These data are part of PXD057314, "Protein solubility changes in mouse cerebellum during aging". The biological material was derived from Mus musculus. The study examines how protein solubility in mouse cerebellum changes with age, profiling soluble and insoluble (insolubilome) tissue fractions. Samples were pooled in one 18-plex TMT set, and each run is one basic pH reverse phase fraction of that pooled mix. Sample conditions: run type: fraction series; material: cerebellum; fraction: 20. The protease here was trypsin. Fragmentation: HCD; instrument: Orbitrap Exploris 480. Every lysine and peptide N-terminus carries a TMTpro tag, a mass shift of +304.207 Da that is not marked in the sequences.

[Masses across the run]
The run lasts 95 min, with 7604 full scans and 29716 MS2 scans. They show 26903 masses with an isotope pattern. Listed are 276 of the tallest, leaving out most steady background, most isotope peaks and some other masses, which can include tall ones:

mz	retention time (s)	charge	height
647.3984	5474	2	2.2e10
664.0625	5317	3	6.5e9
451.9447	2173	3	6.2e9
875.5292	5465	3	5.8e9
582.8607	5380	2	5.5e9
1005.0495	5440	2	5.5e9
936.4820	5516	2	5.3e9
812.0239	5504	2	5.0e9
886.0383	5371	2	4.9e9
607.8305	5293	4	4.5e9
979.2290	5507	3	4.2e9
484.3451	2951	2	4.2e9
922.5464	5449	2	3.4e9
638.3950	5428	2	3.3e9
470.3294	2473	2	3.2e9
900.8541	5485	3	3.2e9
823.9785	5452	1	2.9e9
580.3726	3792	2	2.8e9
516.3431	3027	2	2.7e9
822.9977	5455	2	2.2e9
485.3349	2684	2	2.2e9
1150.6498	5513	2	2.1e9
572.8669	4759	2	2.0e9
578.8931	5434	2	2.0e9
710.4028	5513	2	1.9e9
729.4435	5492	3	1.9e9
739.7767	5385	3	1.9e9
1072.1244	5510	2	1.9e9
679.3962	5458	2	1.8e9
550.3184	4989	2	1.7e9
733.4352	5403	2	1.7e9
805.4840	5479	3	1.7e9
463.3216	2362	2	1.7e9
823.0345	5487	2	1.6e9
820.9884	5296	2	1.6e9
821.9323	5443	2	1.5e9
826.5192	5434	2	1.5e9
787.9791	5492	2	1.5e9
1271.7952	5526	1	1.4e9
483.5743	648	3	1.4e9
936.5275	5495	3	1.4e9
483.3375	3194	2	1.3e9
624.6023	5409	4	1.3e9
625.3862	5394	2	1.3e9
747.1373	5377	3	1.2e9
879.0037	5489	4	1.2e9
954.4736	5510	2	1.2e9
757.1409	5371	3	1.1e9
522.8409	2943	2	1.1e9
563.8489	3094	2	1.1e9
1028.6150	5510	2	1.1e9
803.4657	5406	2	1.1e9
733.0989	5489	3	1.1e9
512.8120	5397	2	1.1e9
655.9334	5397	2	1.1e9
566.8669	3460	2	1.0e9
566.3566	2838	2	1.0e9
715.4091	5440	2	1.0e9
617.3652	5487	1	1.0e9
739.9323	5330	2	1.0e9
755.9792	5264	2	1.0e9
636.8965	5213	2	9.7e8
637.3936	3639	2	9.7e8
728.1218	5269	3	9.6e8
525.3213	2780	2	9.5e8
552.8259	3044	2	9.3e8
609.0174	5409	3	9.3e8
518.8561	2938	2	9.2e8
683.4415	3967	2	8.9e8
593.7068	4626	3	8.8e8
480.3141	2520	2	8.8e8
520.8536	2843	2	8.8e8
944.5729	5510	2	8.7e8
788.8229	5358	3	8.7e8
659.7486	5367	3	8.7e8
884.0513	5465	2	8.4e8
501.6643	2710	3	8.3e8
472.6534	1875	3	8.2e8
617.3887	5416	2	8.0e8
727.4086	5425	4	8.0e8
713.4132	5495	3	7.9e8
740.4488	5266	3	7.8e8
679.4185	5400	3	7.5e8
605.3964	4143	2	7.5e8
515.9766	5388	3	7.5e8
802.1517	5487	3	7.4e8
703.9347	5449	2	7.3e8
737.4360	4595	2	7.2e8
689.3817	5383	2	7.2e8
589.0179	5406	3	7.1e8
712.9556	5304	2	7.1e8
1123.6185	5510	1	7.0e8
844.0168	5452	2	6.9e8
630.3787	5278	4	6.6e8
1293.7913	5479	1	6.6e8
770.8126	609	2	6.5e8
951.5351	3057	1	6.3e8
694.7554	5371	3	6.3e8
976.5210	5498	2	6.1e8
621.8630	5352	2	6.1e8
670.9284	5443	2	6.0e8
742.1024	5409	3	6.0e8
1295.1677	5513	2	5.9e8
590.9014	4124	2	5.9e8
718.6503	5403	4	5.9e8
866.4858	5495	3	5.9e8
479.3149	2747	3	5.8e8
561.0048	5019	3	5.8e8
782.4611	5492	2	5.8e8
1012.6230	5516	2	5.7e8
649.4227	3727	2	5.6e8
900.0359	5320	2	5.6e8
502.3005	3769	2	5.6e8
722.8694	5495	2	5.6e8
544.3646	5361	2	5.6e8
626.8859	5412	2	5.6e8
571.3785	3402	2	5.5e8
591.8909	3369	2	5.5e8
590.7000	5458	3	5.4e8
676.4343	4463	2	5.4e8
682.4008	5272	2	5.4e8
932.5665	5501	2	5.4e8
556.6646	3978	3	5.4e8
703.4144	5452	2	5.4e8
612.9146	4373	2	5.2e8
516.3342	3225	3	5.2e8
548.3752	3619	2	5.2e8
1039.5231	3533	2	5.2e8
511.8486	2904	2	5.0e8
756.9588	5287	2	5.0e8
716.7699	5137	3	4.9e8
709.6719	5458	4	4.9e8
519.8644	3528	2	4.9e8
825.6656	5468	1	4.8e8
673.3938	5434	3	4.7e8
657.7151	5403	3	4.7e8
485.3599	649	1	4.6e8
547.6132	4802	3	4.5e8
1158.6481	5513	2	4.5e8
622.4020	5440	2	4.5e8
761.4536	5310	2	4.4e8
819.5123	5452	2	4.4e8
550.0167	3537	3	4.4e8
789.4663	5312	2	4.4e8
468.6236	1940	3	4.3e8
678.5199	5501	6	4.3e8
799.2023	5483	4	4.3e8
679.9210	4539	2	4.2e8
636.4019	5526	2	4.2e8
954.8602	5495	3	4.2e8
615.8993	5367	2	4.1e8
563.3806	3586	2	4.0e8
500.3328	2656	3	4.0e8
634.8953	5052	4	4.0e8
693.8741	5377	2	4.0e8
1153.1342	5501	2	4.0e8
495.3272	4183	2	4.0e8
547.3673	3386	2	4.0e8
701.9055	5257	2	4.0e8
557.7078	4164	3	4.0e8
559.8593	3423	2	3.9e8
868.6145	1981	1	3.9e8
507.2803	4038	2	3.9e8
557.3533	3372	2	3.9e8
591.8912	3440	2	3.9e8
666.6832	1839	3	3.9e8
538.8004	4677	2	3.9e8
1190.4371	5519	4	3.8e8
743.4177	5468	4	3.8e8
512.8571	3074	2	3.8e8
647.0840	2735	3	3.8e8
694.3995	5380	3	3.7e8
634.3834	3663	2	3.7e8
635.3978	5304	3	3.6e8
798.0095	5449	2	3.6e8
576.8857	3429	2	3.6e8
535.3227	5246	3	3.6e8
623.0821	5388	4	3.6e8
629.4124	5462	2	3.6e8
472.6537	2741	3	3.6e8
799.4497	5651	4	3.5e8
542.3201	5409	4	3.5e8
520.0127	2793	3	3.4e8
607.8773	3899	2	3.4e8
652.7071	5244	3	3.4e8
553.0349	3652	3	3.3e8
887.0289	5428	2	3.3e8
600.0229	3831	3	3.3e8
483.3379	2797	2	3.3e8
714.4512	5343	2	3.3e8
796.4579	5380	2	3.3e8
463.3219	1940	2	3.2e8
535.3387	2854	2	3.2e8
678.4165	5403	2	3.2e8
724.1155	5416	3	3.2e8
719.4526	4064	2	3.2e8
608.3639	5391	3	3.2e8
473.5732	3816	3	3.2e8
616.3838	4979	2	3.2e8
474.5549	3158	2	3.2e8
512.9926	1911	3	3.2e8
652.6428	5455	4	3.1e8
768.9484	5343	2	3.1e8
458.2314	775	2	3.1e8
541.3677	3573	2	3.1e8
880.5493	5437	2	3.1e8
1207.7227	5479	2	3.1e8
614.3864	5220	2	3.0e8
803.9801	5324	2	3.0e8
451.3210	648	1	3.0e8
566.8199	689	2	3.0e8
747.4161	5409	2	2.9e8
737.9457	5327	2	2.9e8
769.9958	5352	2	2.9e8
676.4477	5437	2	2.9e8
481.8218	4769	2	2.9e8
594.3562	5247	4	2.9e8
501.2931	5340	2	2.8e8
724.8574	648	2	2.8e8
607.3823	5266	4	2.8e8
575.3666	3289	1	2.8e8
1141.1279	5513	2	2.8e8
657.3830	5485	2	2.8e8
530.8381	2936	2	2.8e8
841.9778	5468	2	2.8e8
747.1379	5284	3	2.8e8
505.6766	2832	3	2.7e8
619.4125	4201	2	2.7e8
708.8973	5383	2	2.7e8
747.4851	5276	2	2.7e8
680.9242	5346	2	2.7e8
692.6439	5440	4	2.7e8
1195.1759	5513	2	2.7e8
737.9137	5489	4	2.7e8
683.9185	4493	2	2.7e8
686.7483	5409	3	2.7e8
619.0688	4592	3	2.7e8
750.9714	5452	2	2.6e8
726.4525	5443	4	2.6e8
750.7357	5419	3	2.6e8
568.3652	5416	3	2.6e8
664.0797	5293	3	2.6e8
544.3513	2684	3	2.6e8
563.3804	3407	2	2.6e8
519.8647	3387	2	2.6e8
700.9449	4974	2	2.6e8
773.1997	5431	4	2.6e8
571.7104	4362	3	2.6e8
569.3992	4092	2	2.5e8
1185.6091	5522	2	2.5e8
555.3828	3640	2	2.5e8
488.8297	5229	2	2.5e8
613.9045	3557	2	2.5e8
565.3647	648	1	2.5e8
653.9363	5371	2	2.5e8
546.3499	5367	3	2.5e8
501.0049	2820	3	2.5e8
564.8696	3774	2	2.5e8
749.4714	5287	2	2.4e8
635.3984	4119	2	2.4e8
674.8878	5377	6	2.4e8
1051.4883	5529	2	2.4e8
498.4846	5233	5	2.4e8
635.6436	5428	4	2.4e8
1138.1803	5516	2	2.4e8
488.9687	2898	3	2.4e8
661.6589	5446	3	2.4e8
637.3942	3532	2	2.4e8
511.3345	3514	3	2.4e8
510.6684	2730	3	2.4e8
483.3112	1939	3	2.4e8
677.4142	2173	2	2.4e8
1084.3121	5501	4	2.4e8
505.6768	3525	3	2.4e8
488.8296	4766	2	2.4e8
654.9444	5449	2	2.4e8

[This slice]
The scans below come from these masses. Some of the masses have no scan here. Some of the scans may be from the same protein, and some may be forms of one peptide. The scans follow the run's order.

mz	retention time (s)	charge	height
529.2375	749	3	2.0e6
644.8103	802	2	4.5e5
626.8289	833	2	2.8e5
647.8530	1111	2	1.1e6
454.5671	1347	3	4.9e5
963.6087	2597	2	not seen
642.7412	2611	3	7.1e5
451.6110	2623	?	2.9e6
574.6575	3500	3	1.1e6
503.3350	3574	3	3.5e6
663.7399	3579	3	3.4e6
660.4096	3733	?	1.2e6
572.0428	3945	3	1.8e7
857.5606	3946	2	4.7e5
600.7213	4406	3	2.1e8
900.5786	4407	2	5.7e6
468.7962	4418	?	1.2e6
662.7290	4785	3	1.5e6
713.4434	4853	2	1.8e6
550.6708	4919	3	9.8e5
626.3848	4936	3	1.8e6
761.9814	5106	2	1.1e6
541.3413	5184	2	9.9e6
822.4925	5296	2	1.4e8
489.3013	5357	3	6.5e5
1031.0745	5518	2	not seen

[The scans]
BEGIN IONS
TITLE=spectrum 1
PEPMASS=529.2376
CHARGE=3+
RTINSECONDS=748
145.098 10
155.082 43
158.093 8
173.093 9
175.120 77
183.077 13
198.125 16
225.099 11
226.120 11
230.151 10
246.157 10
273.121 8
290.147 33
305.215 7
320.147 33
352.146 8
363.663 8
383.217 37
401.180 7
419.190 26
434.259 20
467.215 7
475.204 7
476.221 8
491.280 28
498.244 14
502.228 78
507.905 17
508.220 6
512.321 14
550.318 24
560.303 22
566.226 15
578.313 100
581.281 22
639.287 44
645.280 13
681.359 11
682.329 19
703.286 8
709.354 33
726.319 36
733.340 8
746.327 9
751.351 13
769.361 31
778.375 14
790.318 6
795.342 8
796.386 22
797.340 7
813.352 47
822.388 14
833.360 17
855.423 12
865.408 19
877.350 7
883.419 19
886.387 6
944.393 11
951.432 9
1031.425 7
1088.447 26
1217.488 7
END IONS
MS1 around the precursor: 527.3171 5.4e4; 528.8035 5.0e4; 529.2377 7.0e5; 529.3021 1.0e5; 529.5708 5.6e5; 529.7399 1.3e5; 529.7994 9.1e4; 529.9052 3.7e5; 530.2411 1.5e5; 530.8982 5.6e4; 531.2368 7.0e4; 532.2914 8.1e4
Peptide: EGSMSSHM(+15.99)EDR
Confidence: 99%
Could also be: none found
From: Interferon-induced protein with tetratricopeptide repeats 3 (Ifit3, Q64345)
Fragment ions: 158.093: y1-17; 175.120: y1; 225.099: internal SH; 273.121: y2-17; 290.147: y2; 305.215: intact tag; 320.147: y5-64(2+); 352.146: y5(2+); 401.180: y3-18; 419.190: y3; 434.259: b1; 491.280: b2; 502.228: y4-64; 507.905: parent-64(3+); 550.318: a3; 560.303: b3-18; 566.226: y4; 578.313: b3; 639.287: y5-64; 681.359: a4; 703.286: y5; 709.354: b4; 726.319: y6-64; 778.375: b5-18; 790.318: y6; 796.386: b5; 813.352: y7-64; 855.423: a6; 865.408: b6-18; 877.350: y7; 883.419: b6; 944.393: y8-64; 1031.425: y9-64; 1088.447: y10-64

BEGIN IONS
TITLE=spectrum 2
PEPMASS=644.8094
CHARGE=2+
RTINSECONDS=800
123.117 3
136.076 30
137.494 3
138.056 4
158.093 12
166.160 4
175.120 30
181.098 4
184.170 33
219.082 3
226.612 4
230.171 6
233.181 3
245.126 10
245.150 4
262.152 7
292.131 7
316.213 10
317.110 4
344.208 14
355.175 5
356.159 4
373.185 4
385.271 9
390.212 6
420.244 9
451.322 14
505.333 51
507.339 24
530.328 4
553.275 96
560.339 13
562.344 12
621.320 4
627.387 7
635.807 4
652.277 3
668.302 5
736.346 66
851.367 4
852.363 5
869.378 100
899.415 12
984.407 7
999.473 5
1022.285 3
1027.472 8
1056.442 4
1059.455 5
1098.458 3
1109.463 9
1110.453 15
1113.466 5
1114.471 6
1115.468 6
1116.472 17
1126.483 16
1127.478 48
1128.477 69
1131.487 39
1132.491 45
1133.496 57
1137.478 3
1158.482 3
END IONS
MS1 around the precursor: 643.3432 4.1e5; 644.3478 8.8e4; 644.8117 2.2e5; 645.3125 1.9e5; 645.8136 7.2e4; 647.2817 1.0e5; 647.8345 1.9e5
Peptide: DGGSDYQSR
Confidence: 99%
Could also be: none found
From: Misshapen-like kinase 1 (Mink1, Q9JM52)
Fragment ions: 136.076: Imm-Y; 158.093: y1-17; 175.120: y1; 245.126: y2-17; 262.152: y2; 292.131: internal YQ; 317.110: internal GGSD; 373.185: y3-17; 390.212: y3; 420.244: b1; 553.275: y4; 621.320: b4; 635.807: parent-18(2+); 668.302: y5; 736.346: b5; 851.367: y8-18; 869.378: y8; 899.415: b6; 999.473: a7; 1027.472: b7

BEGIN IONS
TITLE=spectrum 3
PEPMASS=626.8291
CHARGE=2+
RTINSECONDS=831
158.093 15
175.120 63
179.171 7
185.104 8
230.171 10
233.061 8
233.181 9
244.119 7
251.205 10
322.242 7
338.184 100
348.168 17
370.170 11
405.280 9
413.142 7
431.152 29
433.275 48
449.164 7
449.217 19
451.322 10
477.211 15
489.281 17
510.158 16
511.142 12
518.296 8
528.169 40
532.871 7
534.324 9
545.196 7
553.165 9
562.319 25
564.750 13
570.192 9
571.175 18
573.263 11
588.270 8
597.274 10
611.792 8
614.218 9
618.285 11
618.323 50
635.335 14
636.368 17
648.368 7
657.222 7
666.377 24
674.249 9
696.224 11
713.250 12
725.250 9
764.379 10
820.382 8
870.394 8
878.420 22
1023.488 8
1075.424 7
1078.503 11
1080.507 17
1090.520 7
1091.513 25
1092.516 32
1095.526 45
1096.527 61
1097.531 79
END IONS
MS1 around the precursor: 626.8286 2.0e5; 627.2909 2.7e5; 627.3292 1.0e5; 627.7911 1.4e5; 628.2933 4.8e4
Peptide: QSDENVTR
Confidence: 95%
Could also be: none found
From: BTB/POZ domain-containing protein 8 (Btbd8, D3YUB6)
Fragment ions: 158.093: y1-17; 175.120: y1; 405.280: a1; 433.275: b1; 489.281: y4; 618.323: y5; 635.335: b3; 764.379: b4; 820.382: y7; 878.420: b5

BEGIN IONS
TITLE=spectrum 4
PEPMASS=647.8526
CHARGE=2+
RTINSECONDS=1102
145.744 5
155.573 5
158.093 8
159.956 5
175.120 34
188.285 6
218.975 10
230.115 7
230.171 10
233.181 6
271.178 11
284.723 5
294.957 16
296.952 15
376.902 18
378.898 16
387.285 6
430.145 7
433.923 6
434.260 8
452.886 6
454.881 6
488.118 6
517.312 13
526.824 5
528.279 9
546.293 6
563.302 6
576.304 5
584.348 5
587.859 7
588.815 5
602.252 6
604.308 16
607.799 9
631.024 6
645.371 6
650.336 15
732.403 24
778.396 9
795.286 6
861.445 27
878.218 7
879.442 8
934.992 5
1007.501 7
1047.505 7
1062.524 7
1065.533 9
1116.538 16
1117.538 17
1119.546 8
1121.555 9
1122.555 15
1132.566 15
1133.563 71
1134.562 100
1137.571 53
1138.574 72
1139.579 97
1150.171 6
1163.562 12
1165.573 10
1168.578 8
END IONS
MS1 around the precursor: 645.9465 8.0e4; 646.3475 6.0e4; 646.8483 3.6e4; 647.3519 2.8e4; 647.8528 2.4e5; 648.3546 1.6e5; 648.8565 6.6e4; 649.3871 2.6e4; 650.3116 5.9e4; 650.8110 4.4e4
Peptide: EESQTQIR
Confidence: 99%
Could also be: none found
From: Liprin-alpha-3 (Ppfia3, P60469)
Fragment ions: 158.093: y1-17; 175.120: y1; 271.178: y2-17; 434.260: b1; 517.312: y4; 563.302: b2; 645.371: y5; 650.336: b3; 732.403: y6; 778.396: b4; 861.445: y7; 879.442: b5; 1007.501: b6

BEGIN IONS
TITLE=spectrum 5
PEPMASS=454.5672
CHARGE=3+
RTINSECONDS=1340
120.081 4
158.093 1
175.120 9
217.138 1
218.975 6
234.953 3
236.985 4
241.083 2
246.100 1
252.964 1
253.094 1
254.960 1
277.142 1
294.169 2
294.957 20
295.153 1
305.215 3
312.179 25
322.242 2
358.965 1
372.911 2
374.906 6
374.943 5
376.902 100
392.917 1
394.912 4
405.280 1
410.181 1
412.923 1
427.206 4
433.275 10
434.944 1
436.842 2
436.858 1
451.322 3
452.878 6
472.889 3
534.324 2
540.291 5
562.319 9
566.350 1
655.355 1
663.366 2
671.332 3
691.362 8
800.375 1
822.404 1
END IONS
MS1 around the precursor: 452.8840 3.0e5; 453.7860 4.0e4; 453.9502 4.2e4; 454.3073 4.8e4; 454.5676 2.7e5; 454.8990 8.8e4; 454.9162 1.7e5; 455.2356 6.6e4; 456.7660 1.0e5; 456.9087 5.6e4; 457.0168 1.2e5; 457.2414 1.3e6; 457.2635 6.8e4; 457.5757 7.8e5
Peptide: QEEMIDHR
Confidence: 99%
Could also be: none found
From: Protein CBFA2T1 (Runx1t1, Q61909)
Fragment ions: 158.093: y1-17; 175.120: y1; 294.169: y2-18; 295.153: y2-17; 305.215: intact tag; 312.179: y2; 405.280: a1; 410.181: y3-17; 427.206: y3; 433.275: b1; 534.324: a2; 540.291: y4; 562.319: b2; 663.366: a3; 671.332: y5; 691.362: b3; 800.375: y6; 822.404: b4

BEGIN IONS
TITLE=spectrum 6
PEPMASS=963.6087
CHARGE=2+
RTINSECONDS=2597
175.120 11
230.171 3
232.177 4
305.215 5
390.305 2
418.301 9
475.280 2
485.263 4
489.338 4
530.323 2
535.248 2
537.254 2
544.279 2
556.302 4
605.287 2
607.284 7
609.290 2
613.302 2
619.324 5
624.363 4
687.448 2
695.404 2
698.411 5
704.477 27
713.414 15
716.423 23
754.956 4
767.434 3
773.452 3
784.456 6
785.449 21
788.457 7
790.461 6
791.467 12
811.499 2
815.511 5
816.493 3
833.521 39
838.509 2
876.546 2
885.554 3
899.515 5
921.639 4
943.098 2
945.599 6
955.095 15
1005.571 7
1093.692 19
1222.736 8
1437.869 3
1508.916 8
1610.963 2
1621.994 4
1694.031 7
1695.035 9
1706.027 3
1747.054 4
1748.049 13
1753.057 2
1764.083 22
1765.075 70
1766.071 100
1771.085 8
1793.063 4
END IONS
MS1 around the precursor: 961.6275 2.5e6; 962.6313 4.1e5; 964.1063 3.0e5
Peptide: LAKGDEPKR
Confidence: 99%
Could also be: none found
From: Histone H1.0 (H1-0, P10922)
Fragment ions: 175.120: y1; 305.215: intact tag; 390.305: a1; 418.301: b1; 489.338: b2; 687.448: y3-17; 704.477: y3; 754.956: y8(2+); 815.511: y4-18; 816.493: y4-17; 833.521: y4; 876.546: b8(2+); 921.639: b3; 955.095: parent-17(2+); 1005.571: y6; 1093.692: b5; 1222.736: b6; 1437.869: y7; 1508.916: y8

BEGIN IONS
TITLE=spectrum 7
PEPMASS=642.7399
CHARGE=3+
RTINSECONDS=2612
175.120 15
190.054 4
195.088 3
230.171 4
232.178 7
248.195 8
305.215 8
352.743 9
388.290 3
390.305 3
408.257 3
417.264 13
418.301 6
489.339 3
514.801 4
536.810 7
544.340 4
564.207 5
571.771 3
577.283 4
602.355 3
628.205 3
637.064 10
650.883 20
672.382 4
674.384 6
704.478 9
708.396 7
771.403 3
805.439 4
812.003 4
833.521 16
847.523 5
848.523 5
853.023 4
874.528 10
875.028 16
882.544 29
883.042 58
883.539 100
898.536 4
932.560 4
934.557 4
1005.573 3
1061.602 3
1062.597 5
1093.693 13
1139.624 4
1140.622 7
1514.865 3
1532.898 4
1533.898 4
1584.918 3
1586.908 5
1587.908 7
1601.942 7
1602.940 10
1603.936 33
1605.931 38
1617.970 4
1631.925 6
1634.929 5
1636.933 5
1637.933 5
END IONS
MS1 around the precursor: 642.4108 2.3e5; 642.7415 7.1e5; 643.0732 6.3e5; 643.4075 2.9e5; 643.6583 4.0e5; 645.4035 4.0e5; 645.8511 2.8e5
The same neutral mass as scan 6, in a different charge state and at about the same time. Shared peaks include that scan's b1, b2, b5, y1, y3, y4 and y6.
Peptide: LAKGDEPKR
Confidence: 99%
Could also be: none found
From: Histone H1.0 (H1-0, P10922)
Fragment ions: 175.120: y1; 305.215: intact tag; 352.743: y3(2+); 390.305: a1; 408.257: y4-18(2+); 417.264: y4(2+); 418.301: b1; 489.339: b2; 637.064: parent-17(3+); 704.478: y3; 833.521: y4; 1005.573: y6; 1093.693: b5

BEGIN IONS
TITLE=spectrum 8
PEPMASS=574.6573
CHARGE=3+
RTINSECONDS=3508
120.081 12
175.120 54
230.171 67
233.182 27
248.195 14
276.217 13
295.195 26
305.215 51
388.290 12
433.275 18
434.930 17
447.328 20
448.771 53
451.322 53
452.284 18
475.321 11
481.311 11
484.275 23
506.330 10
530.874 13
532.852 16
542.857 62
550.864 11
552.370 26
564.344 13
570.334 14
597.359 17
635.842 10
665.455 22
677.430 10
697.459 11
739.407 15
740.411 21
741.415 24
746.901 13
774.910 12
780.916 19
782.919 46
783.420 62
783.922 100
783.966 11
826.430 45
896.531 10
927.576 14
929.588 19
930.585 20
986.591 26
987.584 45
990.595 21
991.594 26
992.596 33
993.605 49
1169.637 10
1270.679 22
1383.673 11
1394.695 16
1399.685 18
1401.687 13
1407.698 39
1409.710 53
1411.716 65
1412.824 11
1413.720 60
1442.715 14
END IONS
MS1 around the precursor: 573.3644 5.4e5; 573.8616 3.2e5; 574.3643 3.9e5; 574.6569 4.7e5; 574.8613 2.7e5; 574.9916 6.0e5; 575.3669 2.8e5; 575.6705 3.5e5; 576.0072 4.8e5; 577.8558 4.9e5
Peptide: FTTGDAMSKR
Confidence: 45%
Could also be: none found
From: Coactosin-like protein (Cotl1, Q9CQI6), if the peptide is right
Fragment ions: 120.081: Imm-F; 175.120: y1; 305.215: intact tag; 448.771: y5(2+); 452.284: b1; 635.842: y9(2+); 677.430: y3-17; 826.430: b5; 896.531: y5; 1169.637: y8; 1270.679: y9

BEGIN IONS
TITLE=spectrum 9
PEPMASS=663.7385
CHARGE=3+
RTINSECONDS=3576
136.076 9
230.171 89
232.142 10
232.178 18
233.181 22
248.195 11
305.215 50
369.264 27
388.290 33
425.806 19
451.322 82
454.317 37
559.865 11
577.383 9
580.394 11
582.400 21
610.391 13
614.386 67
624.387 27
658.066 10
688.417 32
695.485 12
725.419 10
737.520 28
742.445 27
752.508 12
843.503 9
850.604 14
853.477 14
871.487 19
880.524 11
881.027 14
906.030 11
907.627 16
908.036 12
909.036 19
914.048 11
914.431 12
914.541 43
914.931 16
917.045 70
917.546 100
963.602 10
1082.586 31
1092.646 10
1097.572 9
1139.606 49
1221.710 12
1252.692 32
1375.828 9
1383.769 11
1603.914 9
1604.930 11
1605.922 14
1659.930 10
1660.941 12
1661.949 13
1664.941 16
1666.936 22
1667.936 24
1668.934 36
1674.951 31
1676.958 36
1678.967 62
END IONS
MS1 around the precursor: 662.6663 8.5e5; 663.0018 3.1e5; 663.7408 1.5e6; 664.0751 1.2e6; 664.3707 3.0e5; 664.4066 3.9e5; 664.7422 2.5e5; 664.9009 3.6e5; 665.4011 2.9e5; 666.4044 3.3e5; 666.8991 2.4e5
Peptide: KIGKDSDTGR
Confidence: 45%
Could also be: none found
From: Coiled-coil domain-containing protein 7A (Ccdc7a, Q9D541), if the peptide is right
Fragment ions: 232.142: y2; 305.215: intact tag; 369.264: b1(2+); 425.806: b2(2+); 454.317: b3(2+); 658.066: parent-17(3+); 737.520: b1; 850.604: b2; 907.627: b3; 1082.586: y7; 1139.606: y8; 1252.692: y9

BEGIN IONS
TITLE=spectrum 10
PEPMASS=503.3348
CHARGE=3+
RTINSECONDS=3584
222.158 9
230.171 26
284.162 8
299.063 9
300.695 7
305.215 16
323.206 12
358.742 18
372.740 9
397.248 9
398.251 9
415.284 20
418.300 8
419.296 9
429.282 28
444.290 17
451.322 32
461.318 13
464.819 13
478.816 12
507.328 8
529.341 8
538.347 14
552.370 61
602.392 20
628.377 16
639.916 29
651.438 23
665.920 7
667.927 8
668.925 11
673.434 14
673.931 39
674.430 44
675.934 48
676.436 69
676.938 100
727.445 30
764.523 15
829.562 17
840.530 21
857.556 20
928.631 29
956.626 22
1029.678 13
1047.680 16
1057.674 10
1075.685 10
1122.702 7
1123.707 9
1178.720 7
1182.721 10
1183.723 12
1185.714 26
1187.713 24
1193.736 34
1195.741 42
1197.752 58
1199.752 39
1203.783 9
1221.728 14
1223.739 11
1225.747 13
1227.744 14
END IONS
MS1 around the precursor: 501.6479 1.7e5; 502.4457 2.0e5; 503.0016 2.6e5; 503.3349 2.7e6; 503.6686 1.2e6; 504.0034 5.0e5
Peptide: RPSVLVTK
Confidence: 99%
Could also be: none found
From: RNA polymerase II-associated protein 1 (Rpap1, Q80TE0)
Fragment ions: 284.162: internal PSV; 305.215: intact tag; 323.206: b3(2+); 372.740: b4(2+); 397.248: internal PSVL; 429.282: b5(2+); 451.322: y1; 461.318: b1; 478.816: b6(2+); 529.341: b7(2+); 552.370: y2; 628.377: b3-17; 651.438: y3; 727.445: b4-17; 764.523: y4; 829.562: a5; 840.530: b5-17; 857.556: b5; 928.631: a6; 956.626: b6; 1029.678: a7; 1047.680: y7; 1057.674: b7

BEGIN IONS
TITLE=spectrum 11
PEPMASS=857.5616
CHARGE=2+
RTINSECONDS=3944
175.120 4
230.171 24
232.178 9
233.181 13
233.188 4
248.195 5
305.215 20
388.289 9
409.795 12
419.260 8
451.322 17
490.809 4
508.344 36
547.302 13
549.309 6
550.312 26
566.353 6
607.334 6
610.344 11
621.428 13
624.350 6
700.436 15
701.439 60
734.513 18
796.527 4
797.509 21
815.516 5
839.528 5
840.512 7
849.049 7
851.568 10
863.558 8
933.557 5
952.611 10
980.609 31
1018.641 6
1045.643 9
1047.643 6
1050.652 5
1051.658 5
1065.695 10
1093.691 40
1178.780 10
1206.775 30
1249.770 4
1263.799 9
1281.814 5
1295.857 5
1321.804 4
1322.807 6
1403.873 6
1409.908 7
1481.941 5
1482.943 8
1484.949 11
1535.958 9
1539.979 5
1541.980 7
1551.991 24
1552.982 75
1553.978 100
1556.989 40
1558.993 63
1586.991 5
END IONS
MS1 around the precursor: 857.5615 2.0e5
Peptide: NKELIGK
Confidence: 90%
Could also be: NKEIIGK (confidence 5%)
From: Catenin delta-2 (Ctnnd2, O35927) (or a close relative)
Fragment ions, taking the likeliest candidate: 305.215: intact tag; 419.260: b1; 451.322: y1; 508.344: y2; 621.428: y3; 734.513: y4; 849.049: parent-17(2+); 851.568: b2; 863.558: y5; 952.611: a3; 980.609: b3; 1065.695: a4; 1093.691: b4; 1178.780: a5; 1206.775: b5; 1263.799: b6; 1295.857: y6

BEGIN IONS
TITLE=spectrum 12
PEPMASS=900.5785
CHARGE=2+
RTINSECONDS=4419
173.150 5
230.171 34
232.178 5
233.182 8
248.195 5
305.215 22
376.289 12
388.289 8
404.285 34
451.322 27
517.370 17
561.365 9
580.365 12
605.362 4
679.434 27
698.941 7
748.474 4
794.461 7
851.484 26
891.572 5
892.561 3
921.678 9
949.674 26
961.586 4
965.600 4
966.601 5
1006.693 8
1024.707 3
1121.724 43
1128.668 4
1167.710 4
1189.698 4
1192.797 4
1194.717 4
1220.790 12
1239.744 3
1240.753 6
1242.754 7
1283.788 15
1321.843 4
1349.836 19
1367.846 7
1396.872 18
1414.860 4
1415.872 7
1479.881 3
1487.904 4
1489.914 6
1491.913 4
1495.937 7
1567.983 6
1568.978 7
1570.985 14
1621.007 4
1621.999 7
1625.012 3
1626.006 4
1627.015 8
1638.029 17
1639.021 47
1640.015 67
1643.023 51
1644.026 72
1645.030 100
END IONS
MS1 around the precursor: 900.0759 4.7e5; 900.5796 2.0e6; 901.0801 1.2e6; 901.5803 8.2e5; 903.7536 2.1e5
Peptide: VLKGDVEK
Confidence: 99%
Could also be: none found
From: Actin-related protein 2 (Actr2, P61161)
Fragment ions: 305.215: intact tag; 376.289: a1; 404.285: b1; 451.322: y1; 517.370: b2; 561.365: b5(2+); 580.365: y2; 605.362: internal KGD; 679.434: y3; 698.941: y7(2+); 794.461: y4; 851.484: y5; 891.572: parent-18(2+); 921.678: a3; 949.674: b3; 1006.693: b4; 1121.724: b5; 1192.797: a6; 1220.790: b6; 1283.788: y6; 1321.843: a7; 1349.836: b7; 1396.872: y7

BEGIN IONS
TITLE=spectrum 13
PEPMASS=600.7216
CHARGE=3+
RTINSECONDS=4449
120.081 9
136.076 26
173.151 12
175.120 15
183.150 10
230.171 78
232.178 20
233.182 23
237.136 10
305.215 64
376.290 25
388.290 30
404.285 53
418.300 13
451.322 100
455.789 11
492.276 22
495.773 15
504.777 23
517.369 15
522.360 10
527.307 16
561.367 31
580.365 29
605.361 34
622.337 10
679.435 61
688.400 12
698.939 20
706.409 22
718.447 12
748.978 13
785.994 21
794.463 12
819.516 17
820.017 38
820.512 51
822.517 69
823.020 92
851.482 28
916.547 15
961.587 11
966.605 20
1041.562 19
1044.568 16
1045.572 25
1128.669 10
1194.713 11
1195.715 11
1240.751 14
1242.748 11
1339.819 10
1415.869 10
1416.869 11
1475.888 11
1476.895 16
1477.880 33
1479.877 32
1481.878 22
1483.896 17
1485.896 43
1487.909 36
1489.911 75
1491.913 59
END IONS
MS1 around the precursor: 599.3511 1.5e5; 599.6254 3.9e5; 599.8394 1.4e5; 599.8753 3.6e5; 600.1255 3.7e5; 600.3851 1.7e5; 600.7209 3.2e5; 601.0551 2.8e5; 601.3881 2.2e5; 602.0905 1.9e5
Same neutral mass as scan 12, at another charge. The peaks in common include that scan's b2, b5(2+), y1, y2, y3, y4, y5 and y7(2+).
Peptide: VLKGDVEK
Confidence: 99%
Could also be: none found
From: Actin-related protein 2 (Actr2, P61161)
Fragment ions: 305.215: intact tag; 376.290: a1; 404.285: b1; 451.322: y1; 517.369: b2; 561.367: b5(2+); 580.365: y2; 605.361: internal KGD; 679.435: y3; 698.939: y7(2+); 718.447: internal LKGD; 794.463: y4; 851.482: y5

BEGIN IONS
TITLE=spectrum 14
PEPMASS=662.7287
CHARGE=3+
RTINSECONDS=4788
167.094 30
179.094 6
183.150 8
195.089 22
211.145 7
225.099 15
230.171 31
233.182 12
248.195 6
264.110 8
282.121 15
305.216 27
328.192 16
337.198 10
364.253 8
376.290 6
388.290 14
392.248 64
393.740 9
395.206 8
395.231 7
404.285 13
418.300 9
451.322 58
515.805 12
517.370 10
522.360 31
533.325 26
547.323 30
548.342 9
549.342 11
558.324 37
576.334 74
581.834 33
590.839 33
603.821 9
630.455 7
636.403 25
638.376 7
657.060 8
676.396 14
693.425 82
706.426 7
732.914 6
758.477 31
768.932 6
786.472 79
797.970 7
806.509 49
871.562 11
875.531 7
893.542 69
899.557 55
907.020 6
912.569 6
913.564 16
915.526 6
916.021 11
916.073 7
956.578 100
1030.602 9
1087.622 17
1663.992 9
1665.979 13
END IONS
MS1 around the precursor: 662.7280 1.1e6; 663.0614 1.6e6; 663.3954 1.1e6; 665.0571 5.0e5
Peptide: SPSPLLGHSLGNAK
Confidence: 99%
Could also be: none found
From: Microtubule-associated serine/threonine-protein kinase 4 (Mast4, Q811L6)
Fragment ions: 167.094: internal GH-28; 183.150: internal PL-28; 195.089: internal GH; 211.145: internal PL; 225.099: internal HS; 264.110: internal GHS-18; 282.121: internal GHS; 305.216: intact tag; 364.253: a1; 392.248: b1; 395.206: internal LGHS; 395.231: internal PSPL; 451.322: y1; 515.805: y7(2+); 522.360: y2; 547.323: b8(2+); 548.342: a3; 558.324: b3-18; 576.334: b3; 581.834: b9-18(2+); 590.839: b9(2+); 636.403: y3; 638.376: b10-18(2+); 657.060: parent-17(3+); 676.396: y4-17; 693.425: y4; 732.914: b12(2+); 758.477: a5; 786.472: b5; 797.970: y13(2+); 806.509: y5; 871.562: a6; 875.531: y6-18; 893.542: y6; 899.557: b6; 956.578: b7; 1030.602: y7; 1087.622: y8

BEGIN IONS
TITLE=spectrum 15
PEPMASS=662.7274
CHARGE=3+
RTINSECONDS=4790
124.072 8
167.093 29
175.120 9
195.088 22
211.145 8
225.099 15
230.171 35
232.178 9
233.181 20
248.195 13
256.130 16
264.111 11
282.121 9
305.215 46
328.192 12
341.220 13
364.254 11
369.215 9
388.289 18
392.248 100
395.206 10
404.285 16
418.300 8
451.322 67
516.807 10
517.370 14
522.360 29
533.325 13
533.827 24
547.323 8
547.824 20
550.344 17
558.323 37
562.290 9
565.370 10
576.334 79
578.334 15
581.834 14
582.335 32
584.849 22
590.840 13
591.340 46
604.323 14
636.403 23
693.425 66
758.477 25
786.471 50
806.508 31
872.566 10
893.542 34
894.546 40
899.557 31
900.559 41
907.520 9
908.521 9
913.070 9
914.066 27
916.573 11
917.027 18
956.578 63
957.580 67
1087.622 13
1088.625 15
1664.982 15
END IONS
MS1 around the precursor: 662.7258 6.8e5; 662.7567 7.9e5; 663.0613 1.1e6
Same precursor as scan 14 and at about the same time. Shared peaks include that scan's b9(2+), y1, y2, y3, y4, y5, y6 and y8.
Peptide: SPSPLLGHSLGNAK
Confidence: 99%
Could also be: none found
From: Microtubule-associated serine/threonine-protein kinase 4 (Mast4, Q811L6)
Fragment ions: 167.093: internal GH-28; 195.088: internal GH; 211.145: internal PL; 225.099: internal HS; 264.111: internal GHS-18; 282.121: internal GHS; 305.215: intact tag; 364.254: a1; 392.248: b1; 395.206: internal LGHS; 451.322: y1; 522.360: y2; 547.323: b8(2+); 558.323: b3-18; 576.334: b3; 581.834: b9-18(2+); 590.840: b9(2+); 636.403: y3; 693.425: y4; 758.477: a5; 786.471: b5; 806.508: y5; 893.542: y6; 899.557: b6; 956.578: b7; 957.580: b7+i; 1087.622: y8; 1088.625: y8+i

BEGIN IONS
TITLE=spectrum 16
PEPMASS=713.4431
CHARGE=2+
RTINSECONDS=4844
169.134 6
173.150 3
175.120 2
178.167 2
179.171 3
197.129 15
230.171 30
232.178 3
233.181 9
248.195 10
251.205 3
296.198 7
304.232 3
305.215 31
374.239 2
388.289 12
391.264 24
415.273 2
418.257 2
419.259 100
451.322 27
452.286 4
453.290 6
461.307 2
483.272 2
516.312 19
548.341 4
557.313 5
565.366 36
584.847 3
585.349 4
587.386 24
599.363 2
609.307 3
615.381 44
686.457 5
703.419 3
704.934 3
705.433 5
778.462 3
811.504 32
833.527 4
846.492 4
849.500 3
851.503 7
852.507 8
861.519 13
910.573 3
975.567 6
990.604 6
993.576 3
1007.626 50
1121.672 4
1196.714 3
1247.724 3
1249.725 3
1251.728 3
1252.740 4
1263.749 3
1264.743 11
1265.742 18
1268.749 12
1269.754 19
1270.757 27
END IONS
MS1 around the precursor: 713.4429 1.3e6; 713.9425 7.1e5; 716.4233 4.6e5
Peptide: NPVVFNK
Confidence: 55%
Could also be: none found
From: EH domain-binding protein 1 (Ehbp1, Q69ZW3), if the peptide is right
Fragment ions: 169.134: internal PV-28; 197.129: internal PV; 296.198: internal PVV; 305.215: intact tag; 391.264: a1; 419.259: b1; 451.322: y1; 516.312: b2; 548.341: y2-17; 557.313: internal PVVFN; 565.366: y2; 587.386: a3; 615.381: b3; 704.934: parent-17(2+); 705.433: parent-17(2+)+i; 811.504: y4; 833.527: a5; 861.519: b5; 910.573: y5; 975.567: b6; 990.604: y6-17; 1007.626: y6

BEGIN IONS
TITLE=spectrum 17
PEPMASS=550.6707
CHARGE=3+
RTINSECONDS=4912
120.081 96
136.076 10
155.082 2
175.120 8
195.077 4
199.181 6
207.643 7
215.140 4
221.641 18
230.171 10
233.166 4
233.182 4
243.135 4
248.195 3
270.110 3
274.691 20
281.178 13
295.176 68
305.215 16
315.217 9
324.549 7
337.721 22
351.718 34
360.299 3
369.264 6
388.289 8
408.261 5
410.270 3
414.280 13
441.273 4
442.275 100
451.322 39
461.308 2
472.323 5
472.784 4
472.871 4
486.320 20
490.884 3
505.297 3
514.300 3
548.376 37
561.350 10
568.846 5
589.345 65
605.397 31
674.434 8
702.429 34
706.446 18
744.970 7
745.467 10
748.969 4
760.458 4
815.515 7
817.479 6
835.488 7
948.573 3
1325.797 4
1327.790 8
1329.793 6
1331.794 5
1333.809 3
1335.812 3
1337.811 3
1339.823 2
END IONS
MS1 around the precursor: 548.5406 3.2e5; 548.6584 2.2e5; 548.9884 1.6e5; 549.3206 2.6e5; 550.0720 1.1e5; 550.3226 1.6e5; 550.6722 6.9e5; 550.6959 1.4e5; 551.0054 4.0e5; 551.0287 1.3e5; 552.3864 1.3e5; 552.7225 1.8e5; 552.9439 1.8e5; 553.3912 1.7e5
Peptide: HFLIETGPK
Confidence: 99%
Could also be: none found
From: Tensin-2 (Tns2, Q8CGB6)
Fragment ions: 120.081: Imm-F; 155.082: internal GP; 215.140: internal IE-28; 221.641: b1(2+); 243.135: internal IE; 274.691: y2(2+); 295.176: b2(2+); 305.215: intact tag; 351.718: b3(2+); 408.261: b4(2+); 414.280: a1; 442.275: b1; 451.322: y1; 472.784: b5(2+); 514.300: b6-18(2+); 548.376: y2; 561.350: a2; 589.345: b2; 605.397: y3; 674.434: a3; 702.429: b3; 706.446: y4; 815.515: b4; 817.479: y5-18; 835.488: y5; 948.573: y6

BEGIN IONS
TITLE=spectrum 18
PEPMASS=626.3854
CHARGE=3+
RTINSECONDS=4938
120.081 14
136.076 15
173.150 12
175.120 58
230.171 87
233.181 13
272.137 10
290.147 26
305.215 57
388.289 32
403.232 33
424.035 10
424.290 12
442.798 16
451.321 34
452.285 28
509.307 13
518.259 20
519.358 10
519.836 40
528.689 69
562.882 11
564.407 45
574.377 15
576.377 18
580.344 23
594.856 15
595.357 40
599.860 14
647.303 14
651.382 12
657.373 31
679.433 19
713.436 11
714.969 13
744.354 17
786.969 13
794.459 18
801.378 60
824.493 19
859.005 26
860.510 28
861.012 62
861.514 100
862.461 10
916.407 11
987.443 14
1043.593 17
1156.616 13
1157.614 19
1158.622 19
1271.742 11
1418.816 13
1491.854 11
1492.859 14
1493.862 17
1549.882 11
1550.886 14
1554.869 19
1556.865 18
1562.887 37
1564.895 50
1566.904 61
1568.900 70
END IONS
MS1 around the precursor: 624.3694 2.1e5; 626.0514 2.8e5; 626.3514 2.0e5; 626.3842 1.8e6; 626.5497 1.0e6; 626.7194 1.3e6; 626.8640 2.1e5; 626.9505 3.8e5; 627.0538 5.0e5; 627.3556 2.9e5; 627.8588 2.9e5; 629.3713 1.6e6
Peptide: FGAAKDDLK
Confidence: 99%
Could also be: none found
From: Activating transcription factor 7-interacting protein 1 (Atf7ip, Q7TT18)
Fragment ions: 120.081: Imm-F; 305.215: intact tag; 424.290: a1; 451.321: y1; 452.285: b1; 509.307: b2; 564.407: y2; 580.344: b3; 599.860: b6(2+); 651.382: b4; 657.373: b7(2+); 679.433: y3; 713.436: y8(2+); 794.459: y4

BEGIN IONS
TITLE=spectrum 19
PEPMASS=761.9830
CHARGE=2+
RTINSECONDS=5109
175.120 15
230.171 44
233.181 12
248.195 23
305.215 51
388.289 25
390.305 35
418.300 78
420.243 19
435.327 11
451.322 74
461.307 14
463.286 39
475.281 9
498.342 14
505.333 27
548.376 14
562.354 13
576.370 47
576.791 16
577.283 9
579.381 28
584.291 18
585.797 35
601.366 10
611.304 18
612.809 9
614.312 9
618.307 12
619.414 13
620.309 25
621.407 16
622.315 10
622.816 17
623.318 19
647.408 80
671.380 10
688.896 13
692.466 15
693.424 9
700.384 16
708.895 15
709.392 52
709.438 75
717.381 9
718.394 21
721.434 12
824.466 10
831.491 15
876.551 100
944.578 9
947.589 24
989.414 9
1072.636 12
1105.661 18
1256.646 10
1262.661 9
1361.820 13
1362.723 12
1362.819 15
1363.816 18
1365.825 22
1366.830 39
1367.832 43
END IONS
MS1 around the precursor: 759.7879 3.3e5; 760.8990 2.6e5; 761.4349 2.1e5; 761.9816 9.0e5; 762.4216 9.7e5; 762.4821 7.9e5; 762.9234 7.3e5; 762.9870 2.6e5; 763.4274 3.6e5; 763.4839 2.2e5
Peptide: LSAAPSLQK
Confidence: 99%
Could also be: none found
From: Microtubule-associated serine/threonine-protein kinase 4 (Mast4, Q811L6)
Fragment ions: 305.215: intact tag; 390.305: a1; 418.300: b1; 451.322: y1; 505.333: b2; 548.376: a3; 562.354: y2-17; 576.370: b3; 579.381: y2; 619.414: a4; 647.408: b4; 692.466: y3; 831.491: b6; 876.551: y5; 944.578: b7; 947.589: y6; 1072.636: b8; 1105.661: y8

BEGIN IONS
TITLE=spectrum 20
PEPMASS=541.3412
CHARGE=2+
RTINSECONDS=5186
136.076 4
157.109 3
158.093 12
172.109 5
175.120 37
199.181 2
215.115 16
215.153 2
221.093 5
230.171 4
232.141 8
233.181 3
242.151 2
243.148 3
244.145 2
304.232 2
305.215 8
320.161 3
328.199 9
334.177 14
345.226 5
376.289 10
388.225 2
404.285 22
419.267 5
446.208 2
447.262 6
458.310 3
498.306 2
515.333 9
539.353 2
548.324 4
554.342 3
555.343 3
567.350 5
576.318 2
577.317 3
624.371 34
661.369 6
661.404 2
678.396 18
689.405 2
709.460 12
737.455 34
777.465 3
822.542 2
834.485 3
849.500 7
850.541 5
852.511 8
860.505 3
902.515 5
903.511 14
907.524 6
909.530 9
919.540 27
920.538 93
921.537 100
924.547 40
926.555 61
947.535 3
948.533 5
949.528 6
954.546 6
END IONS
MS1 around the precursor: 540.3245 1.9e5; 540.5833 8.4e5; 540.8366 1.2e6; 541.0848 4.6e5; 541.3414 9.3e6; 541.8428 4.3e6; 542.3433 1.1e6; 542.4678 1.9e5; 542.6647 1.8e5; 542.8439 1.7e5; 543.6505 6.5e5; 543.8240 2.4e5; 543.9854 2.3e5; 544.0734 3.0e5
Peptide: VYGLIGR
Confidence: 99%
Could also be: none found
From: Misshapen-like kinase 1 (Mink1, Q9JM52)
Fragment ions: 136.076: Imm-Y; 157.109: y1-18; 158.093: y1-17; 175.120: y1; 215.115: y2-17; 232.141: y2; 305.215: intact tag; 328.199: y3-17; 334.177: internal YGL; 345.226: y3; 376.289: a1; 404.285: b1; 447.262: internal YGLI; 458.310: y4; 498.306: y5-17; 515.333: y5; 539.353: a2; 567.350: b2; 624.371: b3; 661.369: y6-17; 678.396: y6; 709.460: a4; 737.455: b4; 822.542: a5; 850.541: b5

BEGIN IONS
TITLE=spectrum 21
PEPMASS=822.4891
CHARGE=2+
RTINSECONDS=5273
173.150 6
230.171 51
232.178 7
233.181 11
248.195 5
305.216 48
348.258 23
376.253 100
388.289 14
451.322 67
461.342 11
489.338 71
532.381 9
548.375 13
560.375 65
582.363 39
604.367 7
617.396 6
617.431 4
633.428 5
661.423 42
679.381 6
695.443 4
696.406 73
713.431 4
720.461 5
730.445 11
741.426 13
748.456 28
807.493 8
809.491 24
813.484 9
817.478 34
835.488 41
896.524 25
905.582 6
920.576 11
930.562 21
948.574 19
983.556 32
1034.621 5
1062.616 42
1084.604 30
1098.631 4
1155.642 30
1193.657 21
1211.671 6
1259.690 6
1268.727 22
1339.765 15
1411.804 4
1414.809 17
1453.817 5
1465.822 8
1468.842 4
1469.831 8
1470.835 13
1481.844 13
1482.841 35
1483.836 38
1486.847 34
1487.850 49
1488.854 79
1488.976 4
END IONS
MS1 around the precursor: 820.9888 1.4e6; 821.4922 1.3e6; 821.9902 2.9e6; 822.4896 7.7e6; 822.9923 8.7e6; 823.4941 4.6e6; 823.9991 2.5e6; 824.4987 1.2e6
Peptide: ALATSSINMK
Confidence: 99%
Could also be: none found
From: EH domain-binding protein 1 (Ehbp1, Q69ZW3)
Fragment ions: 305.216: intact tag; 348.258: a1; 376.253: b1; 451.322: y1; 461.342: a2; 489.338: b2; 532.381: a3; 560.375: b3; 582.363: y2; 633.428: a4; 661.423: b4; 679.381: y3-17; 696.406: y3; 720.461: a5; 730.445: b5-18; 748.456: b5; 807.493: a6; 809.491: y4; 813.484: parent-18(2+); 817.478: b6-18; 835.488: b6; 896.524: y5; 920.576: a7; 930.562: b7-18; 948.574: b7; 983.556: y6; 1034.621: a8; 1062.616: b8; 1084.604: y7; 1155.642: y8; 1193.657: b9; 1268.727: y9

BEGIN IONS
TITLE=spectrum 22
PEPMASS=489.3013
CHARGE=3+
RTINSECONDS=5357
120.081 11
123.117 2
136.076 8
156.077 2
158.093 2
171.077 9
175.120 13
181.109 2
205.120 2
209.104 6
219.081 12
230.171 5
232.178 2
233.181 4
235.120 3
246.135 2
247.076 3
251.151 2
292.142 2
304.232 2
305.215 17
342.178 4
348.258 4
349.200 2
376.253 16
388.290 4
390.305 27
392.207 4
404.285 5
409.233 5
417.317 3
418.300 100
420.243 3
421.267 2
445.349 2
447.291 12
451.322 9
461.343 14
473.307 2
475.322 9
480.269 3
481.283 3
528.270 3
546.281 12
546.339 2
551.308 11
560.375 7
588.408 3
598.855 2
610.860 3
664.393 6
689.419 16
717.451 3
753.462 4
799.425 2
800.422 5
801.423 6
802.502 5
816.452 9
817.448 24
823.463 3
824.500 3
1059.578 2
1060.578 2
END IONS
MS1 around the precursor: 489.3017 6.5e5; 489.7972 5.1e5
Peptide: AALELLAAPHR
Confidence: 99%
Could also be: none found
From: F-box/LRR-repeat protein 8 (Fbxl8, Q8CIG9)
Fragment ions: 158.093: y1-17; 175.120: y1; 205.120: y3(2+); 305.215: intact tag; 348.258: a1; 376.253: b1; 392.207: y3-17; 409.233: y3; 447.291: b2; 480.269: y4; 551.308: y5; 560.375: b3; 664.393: y6; 689.419: b4; 802.502: b5

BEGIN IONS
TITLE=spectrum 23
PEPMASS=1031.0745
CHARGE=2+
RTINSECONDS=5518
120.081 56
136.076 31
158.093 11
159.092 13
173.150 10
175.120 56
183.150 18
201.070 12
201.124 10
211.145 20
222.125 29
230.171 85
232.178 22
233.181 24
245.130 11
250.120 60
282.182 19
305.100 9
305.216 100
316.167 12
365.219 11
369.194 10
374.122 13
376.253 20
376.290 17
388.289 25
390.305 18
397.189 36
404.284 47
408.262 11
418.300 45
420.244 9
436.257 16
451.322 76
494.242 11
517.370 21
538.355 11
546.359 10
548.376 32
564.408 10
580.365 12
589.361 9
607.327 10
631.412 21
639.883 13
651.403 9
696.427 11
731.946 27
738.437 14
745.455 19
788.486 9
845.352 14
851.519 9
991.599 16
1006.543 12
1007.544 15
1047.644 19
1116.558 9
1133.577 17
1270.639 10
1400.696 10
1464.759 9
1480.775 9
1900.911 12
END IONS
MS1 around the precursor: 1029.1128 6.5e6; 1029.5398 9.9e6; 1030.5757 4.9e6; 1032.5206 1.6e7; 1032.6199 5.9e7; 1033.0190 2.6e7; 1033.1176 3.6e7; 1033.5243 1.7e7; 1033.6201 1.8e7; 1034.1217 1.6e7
Peptide: LQANFFEMDIPK
Confidence: 90%
Could also be: none found
From: Protein argonaute-2 (Ago2, Q8CJG0)
Fragment ions: 120.081: Imm-F; 305.216: intact tag; 390.305: a1; 418.300: b1; 451.322: y1; 546.359: b2; 548.376: y2; 1400.696: b9

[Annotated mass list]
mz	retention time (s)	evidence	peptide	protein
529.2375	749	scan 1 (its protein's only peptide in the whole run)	EGSMSSHM(+15.99)EDR	Ifit3 (rests on one peptide)
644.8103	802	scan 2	DGGSDYQSR	Mink1
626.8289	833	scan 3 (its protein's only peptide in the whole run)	QSDENVTR	Btbd8 (rests on one peptide)
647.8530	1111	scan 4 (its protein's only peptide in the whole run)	EESQTQIR	Ppfia3 (rests on one peptide)
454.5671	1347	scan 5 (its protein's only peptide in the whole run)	QEEMIDHR	Runx1t1 (rests on one peptide)
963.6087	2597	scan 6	LAKGDEPKR	H1-0
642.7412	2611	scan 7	LAKGDEPKR	H1-0
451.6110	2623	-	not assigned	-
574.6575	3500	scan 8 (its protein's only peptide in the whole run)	FTTGDAMSKR (only a guess)	Cotl1, if the peptide is right (rests on one peptide)
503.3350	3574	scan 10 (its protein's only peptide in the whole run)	RPSVLVTK	Rpap1 (rests on one peptide)
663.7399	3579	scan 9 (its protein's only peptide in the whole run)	KIGKDSDTGR (only a guess)	Ccdc7a, if the peptide is right (rests on one peptide)
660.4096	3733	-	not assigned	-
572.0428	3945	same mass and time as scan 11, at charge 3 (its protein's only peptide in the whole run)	NKELIGK	Ctnnd2 (or a close relative) (rests on one peptide)
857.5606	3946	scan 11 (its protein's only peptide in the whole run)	NKELIGK	Ctnnd2 (or a close relative) (rests on one peptide)
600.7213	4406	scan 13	VLKGDVEK	Actr2
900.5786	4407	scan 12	VLKGDVEK	Actr2
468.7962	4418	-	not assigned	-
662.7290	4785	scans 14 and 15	SPSPLLGHSLGNAK	Mast4
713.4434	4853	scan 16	NPVVFNK (uncertain)	Ehbp1, if the peptide is right
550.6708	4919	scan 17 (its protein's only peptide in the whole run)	HFLIETGPK	Tns2 (rests on one peptide)
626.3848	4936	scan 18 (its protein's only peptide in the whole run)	FGAAKDDLK	Atf7ip (rests on one peptide)
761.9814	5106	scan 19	LSAAPSLQK	Mast4
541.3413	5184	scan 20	VYGLIGR	Mink1
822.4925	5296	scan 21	ALATSSINMK	Ehbp1
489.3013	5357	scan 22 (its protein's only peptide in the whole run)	AALELLAAPHR	Fbxl8 (rests on one peptide)
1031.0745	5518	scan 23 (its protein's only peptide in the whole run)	LQANFFEMDIPK	Ago2 (rests on one peptide)

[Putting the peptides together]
- Scans 2 and 20: 2 peptides of Misshapen-like kinase 1 (Mink1, Q9JM52). These scans cover residues 908-916 and 1027-1033 of its 1308 residues.
- Scans 14, 15 and 19: 2 peptides of Microtubule-associated serine/threonine-protein kinase 4 (Mast4, Q811L6). These scans cover residues 1393-1406 and 2095-2103 of its 2618 residues.